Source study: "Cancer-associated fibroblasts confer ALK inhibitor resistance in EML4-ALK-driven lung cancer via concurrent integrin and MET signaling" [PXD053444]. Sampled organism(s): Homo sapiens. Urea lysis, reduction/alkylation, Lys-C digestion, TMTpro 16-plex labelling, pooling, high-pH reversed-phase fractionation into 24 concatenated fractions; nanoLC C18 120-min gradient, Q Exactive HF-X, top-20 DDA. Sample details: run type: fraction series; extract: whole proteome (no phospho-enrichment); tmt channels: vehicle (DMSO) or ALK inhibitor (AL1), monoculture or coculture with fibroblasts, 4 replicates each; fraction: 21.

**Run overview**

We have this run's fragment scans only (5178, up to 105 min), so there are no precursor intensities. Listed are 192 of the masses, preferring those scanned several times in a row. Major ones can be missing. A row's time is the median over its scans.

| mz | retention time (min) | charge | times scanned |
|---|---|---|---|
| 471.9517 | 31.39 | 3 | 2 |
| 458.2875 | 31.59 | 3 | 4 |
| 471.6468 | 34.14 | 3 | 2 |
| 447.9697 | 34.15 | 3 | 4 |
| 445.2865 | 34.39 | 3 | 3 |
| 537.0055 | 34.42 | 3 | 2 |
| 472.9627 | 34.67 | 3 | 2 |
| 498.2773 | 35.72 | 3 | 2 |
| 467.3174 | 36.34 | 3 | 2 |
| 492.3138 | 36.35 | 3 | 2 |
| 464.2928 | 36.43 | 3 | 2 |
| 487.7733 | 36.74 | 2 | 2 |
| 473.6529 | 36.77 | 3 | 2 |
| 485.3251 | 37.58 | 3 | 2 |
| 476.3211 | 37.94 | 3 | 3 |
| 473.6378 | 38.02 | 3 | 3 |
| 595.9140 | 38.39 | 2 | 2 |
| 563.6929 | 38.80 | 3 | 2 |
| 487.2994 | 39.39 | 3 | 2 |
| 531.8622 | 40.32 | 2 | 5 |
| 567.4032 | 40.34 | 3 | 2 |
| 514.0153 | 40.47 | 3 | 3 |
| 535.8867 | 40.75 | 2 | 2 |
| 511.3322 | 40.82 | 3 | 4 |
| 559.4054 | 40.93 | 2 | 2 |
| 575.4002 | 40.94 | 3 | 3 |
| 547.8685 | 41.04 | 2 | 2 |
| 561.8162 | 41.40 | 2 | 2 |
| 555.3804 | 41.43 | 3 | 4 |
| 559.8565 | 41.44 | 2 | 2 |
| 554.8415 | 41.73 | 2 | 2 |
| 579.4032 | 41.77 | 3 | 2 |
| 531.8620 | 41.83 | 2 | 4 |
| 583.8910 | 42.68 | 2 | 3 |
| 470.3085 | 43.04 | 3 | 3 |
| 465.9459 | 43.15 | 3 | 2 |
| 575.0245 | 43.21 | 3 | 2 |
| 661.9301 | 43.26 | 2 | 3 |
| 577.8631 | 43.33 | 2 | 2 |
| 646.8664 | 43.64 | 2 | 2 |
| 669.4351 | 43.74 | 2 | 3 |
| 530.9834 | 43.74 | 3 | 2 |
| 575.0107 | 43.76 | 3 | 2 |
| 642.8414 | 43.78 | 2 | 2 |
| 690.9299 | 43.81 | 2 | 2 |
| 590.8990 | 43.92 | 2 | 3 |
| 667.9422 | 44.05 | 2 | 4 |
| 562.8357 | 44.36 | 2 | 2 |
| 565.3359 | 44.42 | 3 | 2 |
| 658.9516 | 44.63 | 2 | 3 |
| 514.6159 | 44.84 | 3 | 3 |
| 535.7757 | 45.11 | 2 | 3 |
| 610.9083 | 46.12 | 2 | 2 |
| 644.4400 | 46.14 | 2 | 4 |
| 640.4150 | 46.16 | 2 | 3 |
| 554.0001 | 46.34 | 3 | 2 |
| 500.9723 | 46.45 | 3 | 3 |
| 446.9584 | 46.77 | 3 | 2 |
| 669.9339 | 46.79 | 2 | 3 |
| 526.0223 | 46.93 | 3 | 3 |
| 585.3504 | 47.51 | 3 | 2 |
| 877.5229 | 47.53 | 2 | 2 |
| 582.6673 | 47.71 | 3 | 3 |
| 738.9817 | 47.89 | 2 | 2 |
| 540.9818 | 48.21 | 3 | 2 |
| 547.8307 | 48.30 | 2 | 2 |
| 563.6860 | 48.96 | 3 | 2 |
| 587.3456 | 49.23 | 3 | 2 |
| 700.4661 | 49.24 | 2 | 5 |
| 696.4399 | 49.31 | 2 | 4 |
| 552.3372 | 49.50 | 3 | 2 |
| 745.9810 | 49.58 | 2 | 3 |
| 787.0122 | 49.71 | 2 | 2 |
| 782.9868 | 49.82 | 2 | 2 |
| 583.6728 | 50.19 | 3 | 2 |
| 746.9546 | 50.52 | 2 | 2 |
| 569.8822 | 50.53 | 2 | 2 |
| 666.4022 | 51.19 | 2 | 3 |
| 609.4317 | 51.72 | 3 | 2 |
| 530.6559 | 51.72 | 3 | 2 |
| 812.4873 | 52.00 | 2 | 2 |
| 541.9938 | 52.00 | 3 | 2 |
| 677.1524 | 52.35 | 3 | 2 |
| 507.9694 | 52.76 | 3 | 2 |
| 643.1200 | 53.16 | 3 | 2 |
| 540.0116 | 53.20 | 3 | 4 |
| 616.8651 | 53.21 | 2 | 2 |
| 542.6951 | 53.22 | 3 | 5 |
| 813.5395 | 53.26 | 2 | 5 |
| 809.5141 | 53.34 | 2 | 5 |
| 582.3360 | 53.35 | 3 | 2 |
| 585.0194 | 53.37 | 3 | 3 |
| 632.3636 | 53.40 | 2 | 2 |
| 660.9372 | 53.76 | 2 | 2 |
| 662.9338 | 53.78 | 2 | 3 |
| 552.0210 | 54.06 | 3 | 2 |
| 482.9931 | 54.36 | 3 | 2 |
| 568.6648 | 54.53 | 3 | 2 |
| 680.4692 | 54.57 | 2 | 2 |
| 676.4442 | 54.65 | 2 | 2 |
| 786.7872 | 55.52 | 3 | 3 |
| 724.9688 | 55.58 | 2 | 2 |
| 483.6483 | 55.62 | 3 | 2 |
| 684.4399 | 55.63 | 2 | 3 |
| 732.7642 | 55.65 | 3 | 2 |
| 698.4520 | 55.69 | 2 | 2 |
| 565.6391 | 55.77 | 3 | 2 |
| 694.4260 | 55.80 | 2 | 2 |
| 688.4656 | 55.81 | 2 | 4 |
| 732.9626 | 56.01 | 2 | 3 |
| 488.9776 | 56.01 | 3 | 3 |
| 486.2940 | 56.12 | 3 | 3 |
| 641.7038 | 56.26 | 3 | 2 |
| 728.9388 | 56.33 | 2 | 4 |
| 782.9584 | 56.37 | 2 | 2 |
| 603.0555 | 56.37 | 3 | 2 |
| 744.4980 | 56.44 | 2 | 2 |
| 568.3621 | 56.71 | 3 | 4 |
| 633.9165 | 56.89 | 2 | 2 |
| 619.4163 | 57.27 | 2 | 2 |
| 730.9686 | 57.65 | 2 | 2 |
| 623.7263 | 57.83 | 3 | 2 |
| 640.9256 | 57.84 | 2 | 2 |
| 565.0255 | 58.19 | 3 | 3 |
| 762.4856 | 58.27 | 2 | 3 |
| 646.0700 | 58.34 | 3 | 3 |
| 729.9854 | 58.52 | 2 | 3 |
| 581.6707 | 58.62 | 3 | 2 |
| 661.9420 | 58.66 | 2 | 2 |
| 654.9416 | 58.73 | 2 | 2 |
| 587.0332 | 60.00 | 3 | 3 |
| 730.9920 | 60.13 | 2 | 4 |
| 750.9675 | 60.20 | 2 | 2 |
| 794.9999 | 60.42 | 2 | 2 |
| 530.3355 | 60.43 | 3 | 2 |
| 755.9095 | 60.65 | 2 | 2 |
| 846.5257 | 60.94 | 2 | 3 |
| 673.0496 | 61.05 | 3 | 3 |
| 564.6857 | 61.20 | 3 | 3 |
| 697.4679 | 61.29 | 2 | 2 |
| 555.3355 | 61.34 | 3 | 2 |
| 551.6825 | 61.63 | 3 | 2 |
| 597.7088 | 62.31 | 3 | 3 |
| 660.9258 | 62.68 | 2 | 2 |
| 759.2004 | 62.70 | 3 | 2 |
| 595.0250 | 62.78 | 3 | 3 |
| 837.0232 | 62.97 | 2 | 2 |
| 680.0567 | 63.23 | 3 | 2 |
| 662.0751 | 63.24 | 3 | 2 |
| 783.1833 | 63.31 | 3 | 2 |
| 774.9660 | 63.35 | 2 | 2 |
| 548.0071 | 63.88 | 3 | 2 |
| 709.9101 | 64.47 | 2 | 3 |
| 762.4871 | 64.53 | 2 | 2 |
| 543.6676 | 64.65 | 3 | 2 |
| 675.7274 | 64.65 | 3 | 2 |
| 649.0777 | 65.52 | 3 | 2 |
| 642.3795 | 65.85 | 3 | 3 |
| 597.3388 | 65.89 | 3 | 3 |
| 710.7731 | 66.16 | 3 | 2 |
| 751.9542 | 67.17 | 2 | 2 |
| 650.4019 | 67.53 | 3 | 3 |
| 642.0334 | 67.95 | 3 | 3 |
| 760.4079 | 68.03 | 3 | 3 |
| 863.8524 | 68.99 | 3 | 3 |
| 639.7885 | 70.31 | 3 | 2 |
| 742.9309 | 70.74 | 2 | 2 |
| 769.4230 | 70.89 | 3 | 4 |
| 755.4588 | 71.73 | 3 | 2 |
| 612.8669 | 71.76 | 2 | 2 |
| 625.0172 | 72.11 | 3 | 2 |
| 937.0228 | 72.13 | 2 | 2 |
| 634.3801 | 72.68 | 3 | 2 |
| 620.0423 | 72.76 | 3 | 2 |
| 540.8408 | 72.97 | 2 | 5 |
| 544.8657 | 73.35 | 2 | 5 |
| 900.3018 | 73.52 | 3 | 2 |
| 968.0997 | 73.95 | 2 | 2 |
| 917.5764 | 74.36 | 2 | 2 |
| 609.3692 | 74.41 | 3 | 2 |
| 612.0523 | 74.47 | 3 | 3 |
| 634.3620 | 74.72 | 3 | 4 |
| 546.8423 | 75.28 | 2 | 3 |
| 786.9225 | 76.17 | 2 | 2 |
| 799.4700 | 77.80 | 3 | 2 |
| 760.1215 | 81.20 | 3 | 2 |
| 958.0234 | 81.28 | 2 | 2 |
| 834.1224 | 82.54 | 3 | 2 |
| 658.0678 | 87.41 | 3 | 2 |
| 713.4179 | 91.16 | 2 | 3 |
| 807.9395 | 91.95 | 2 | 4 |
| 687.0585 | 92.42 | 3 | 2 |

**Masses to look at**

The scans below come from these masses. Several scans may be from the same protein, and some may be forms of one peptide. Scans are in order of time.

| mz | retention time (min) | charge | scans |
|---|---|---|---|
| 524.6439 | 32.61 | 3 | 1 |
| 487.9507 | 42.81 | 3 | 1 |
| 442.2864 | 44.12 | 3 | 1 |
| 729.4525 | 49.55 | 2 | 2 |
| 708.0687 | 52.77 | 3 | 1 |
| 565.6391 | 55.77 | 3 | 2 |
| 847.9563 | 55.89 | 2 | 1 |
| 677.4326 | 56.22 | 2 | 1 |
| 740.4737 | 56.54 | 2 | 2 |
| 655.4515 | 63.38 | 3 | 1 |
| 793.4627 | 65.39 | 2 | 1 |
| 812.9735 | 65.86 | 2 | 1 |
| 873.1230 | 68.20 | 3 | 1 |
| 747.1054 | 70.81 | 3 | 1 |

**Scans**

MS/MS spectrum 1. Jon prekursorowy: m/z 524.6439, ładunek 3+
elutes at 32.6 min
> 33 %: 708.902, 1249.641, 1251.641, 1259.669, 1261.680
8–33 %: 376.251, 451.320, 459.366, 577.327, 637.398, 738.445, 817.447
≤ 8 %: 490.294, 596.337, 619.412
First choice: [+304.2071]-ANSTRTWK[+304.2071] (99%)
Source protein: Clathrin heavy chain 1 (CLTC, Q00610)
Fragment ions:
451.320 → y_1
817.447 → b_5-NH3
738.445 → y_3
637.398 → y_2
577.327 → b_3
376.251 → b_1
490.294 → b_2

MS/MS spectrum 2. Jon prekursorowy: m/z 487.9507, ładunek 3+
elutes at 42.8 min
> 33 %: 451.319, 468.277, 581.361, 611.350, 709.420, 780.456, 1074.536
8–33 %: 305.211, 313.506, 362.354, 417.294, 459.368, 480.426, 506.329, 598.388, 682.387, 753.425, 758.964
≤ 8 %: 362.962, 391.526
First choice: [+304.2071]-YIQAAC[+57.0215]K[+304.2071] (99%)
Source protein: Clathrin heavy chain 1 (CLTC, Q00610) (or a close relative)
Fragment ions:
451.319 → y_1
611.350 → y_2
468.277 → b_1
581.361 → b_2
709.420 → b_3
780.456 → b_4
682.387 → y_3
753.425 → y_4

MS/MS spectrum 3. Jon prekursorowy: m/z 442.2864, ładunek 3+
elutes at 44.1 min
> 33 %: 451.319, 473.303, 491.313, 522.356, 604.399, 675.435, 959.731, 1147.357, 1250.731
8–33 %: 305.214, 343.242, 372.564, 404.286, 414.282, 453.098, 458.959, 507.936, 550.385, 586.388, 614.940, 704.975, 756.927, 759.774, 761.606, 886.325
First choice: [+304.2071]-VSLAQAK[+304.2071] (99%)
Source protein: WASH complex subunit 1 (WASHC1, A8K0Z3) (or a close relative)
Fragment ions:
451.319 → y_1
604.399 → b_3
522.356 → y_2
491.313 → b_2
675.435 → b_4
473.303 → b_2-H2O
404.286 → b_1
305.214 → intact tag
586.388 → b_3-H2O

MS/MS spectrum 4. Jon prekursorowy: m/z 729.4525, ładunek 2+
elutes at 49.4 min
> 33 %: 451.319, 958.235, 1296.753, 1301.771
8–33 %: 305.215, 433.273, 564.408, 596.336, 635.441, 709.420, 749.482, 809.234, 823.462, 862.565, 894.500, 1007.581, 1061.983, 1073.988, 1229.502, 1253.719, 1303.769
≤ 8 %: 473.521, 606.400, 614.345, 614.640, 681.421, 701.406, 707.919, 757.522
First choice: [+304.2071]-QYINAIK[+304.2071] (50%); or [+304.2071]-GAYLNALK[+304.2071] (45%)
Source protein: Plectin (PLEC, Q15149), if the peptide is right
Fragment ions for the leading candidate:
451.319 → y_1
749.482 → y_4
1007.581 → b_6
596.336 → b_2
433.273 → b_1
894.500 → b_5
862.565 → y_5
709.420 → b_3
564.408 → y_2
823.462 → b_4
305.215 → intact tag
635.441 → y_3
681.421 → a_3

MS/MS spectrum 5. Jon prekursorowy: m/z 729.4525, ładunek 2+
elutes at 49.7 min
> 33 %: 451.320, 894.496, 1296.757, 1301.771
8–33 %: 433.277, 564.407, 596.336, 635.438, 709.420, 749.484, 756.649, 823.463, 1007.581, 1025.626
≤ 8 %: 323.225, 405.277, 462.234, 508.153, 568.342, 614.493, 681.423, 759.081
First choice: [+304.2071]-QYINAIK[+304.2071] (60%); or [+304.2071]-GAYLNALK[+304.2071] (35%)
Source protein: Plectin (PLEC, Q15149), if the peptide is right
Fragment ions for the leading candidate:
451.320 → y_1
894.496 → b_5
433.277 → b_1
823.463 → b_4
1025.626 → y_6
1007.581 → b_6
596.336 → b_2
709.420 → b_3
749.484 → y_4
635.438 → y_3
564.407 → y_2
681.423 → a_3
405.277 → a_1
568.342 → a_2
462.234 → int(YINA)

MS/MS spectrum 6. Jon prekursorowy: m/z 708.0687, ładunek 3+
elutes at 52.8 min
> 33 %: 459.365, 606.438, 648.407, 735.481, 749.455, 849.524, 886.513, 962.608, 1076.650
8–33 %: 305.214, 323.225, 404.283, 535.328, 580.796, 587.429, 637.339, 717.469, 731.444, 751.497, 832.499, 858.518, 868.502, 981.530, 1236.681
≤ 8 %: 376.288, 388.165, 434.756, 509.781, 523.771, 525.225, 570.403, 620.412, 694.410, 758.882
First choice: none found

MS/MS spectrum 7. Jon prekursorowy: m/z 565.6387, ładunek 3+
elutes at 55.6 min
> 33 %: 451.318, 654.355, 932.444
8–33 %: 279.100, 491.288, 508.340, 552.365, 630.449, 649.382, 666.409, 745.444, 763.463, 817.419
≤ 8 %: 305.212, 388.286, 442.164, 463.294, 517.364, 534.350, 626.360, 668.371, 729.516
First choice: [+304.2071]-WYYDPNTK[+304.2071] (99%)
Source protein: Collagen alpha-3(VI) chain (COL6A3, P12111)
Fragment ions:
932.444 → b_4
654.355 → b_2
451.318 → y_1
552.365 → y_2
491.288 → b_1
817.419 → b_3
666.409 → y_3
745.444 → y_4-H2O
763.463 → y_4
649.382 → y_3-NH3
305.212 → intact tag
626.360 → a_2
463.294 → a_1
534.350 → y_2-H2O

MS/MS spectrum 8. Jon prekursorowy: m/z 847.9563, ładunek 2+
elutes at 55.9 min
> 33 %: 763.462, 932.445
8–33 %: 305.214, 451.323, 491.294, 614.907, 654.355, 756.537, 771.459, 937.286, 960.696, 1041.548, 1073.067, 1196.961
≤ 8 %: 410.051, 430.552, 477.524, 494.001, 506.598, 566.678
The same neutral mass as scan 7, at another charge and at about the same time. Recurring here: that scan's b_1, b_2, b_4, y_1 and y_4.
First choice: [+304.2071]-WYYDPNTK[+304.2071] (95%)
Source protein: Collagen alpha-3(VI) chain (COL6A3, P12111)
Fragment ions:
763.462 → y_4
932.445 → b_4
491.294 → b_1
1041.548 → y_6
654.355 → b_2
305.214 → intact tag
451.323 → y_1

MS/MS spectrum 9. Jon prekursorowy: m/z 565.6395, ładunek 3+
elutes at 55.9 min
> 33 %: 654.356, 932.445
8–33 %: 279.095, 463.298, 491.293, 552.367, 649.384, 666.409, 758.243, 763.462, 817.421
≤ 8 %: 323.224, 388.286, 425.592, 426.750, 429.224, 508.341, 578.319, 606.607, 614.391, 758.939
The same neutral mass as scan 8, in a different charge state and at about the same time. Shared peaks include scan 8's b_1, b_2, b_4 and y_4.
First choice: [+304.2071]-WYYDPNTK[+304.2071] (99%)
Source protein: Collagen alpha-3(VI) chain (COL6A3, P12111)
Fragment ions:
932.445 → b_4
654.356 → b_2
552.367 → y_2
491.293 → b_1
817.421 → b_3
649.384 → y_3-NH3
666.409 → y_3
763.462 → y_4
463.298 → a_1
279.095 → int(YD)

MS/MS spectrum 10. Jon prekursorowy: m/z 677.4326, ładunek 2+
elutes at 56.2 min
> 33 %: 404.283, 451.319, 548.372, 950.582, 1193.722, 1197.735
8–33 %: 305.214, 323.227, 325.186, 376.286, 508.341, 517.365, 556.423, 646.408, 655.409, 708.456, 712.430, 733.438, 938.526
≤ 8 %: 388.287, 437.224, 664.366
First choice: [+304.2071]-VLESLGK[+304.2071] (99%)
Source protein: Caspase-4 (CASP4, P49662)
Fragment ions:
451.319 → y_1
950.582 → y_6
404.283 → b_1
646.408 → b_3
508.341 → y_2
708.456 → y_4
305.214 → intact tag
517.365 → b_2
376.286 → a_1
733.438 → b_4

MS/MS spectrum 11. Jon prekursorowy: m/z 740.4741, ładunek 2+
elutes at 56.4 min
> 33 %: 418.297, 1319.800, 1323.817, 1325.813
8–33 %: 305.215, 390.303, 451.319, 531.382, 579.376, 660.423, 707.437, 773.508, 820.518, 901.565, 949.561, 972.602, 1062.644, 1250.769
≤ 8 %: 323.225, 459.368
First choice: [+304.2071]-LIELQAGK[+304.2071] (99%)
Source protein: Glucosidase 2 subunit beta (PRKCSH, P14314)
Fragment ions:
418.297 → b_1
531.382 → b_2
660.423 → b_3
1062.644 → y_7
773.508 → b_4
579.376 → y_3
972.602 → b_6
901.565 → b_5
707.437 → y_4
949.561 → y_6
820.518 → y_5
390.303 → a_1
305.215 → intact tag
451.319 → y_1

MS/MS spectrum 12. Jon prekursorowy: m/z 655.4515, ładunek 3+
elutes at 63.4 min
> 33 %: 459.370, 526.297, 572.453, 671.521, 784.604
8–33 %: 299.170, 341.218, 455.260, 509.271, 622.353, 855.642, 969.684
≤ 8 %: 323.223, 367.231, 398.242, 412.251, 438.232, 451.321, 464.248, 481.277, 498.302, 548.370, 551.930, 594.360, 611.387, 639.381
First choice: not identified

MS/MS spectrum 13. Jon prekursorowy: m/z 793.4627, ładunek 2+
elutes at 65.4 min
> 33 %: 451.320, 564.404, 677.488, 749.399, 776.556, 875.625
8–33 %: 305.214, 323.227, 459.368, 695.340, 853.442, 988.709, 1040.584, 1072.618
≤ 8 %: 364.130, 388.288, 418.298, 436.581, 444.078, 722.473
First choice: unidentified

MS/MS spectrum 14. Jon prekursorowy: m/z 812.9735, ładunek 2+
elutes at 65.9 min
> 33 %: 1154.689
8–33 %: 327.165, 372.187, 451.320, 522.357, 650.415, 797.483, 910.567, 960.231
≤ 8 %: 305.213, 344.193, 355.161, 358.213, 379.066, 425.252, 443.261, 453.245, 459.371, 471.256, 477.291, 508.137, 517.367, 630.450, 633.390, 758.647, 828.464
First choice: QSGVVPFIFQAK[+304.2071] (99%)
Source protein: Collagen alpha-3(VI) chain (COL6A3, P12111)
Fragment ions:
1154.689 → y_7
797.483 → y_4
522.357 → y_2
372.187 → b_4
910.567 → y_5
451.320 → y_1
650.415 → y_3
355.161 → b_4-NH3
453.245 → b_5-H2O
471.256 → b_5
344.193 → a_4
358.213 → int(PFI)
828.464 → b_8
305.213 → intact tag
633.390 → y_3-NH3
443.261 → a_5

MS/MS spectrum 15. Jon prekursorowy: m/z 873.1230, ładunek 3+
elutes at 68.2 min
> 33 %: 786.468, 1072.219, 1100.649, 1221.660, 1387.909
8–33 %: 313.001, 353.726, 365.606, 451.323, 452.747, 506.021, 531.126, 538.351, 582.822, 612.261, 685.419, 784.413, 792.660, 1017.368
First choice: [+304.2071]-SSGTFLSGLSDC[+57.0215]TNVTFSK[+304.2071] isolated at M+1 (90%)
Source protein: RRP12-like protein (RRP12, Q5JTH9)
Fragment ions:
786.468 → y_4
784.413 → b_5
685.419 → y_3
538.351 → y_2
451.323 → y_1

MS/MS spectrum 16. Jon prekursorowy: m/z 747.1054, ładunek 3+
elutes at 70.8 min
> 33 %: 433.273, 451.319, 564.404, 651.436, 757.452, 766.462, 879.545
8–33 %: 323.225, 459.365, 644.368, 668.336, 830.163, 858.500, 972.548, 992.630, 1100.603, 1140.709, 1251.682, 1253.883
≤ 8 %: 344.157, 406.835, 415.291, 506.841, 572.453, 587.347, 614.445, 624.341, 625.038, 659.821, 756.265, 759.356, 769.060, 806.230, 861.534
First choice: [+304.2071]-QPGGITNQFLLDSLK[+304.2071] (99%)
Source protein: GDP-fucose protein O-fucosyltransferase 4 (FUT11, Q495W5)
Fragment ions:
451.319 → y_1
766.462 → y_4
433.273 → b_1
757.452 → b_5
879.545 → y_5
651.436 → y_3
564.404 → y_2
858.500 → b_6
992.630 → y_6
1100.603 → b_8
972.548 → b_7
644.368 → b_4
344.157 → int(TNQ)
861.534 → y_5-H2O
587.347 → b_3

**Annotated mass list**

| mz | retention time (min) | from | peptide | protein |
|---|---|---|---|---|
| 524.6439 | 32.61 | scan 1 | [+304.2071]-ANSTRTWK[+304.2071] | CLTC |
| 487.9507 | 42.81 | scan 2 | [+304.2071]-YIQAAC[+57.0215]K[+304.2071] | CLTC (or a close relative) |
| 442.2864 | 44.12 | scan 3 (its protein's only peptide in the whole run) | [+304.2071]-VSLAQAK[+304.2071] | WASHC1 (or a close relative) (rests on one peptide) |
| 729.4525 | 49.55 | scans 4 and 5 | [+304.2071]-QYINAIK[+304.2071] (uncertain) | PLEC, if the peptide is right |
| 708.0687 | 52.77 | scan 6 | not assigned | - |
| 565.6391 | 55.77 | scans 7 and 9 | [+304.2071]-WYYDPNTK[+304.2071] | COL6A3 |
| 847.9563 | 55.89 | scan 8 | [+304.2071]-WYYDPNTK[+304.2071] | COL6A3 |
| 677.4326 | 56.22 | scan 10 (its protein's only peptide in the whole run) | [+304.2071]-VLESLGK[+304.2071] | CASP4 (rests on one peptide) |
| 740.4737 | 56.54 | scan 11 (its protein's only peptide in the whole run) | [+304.2071]-LIELQAGK[+304.2071] | PRKCSH (rests on one peptide) |
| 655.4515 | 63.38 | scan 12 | not assigned | - |
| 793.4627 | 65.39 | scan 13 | not assigned | - |
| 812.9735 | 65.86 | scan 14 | QSGVVPFIFQAK[+304.2071] | COL6A3 |
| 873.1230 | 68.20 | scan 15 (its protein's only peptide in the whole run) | [+304.2071]-SSGTFLSGLSDC[+57.0215]TNVTFSK[+304.2071] isolated at M+1 | RRP12 (rests on one peptide) |
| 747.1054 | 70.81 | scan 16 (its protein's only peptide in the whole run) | [+304.2071]-QPGGITNQFLLDSLK[+304.2071] | FUT11 (rests on one peptide) |

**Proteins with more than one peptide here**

- Scans 1 and 2: 2 peptides of Clathrin heavy chain 1 (CLTC, Q00610). These scans cover residues 731-737 and 1247-1254 of its 1675 residues. 1 of the peptides could also come from a close relative.
- Scans 7, 8, 9 and 14: 2 peptides of Collagen alpha-3(VI) chain (COL6A3, P12111). These scans cover residues 965-976 and 3128-3135 of its 3177 residues.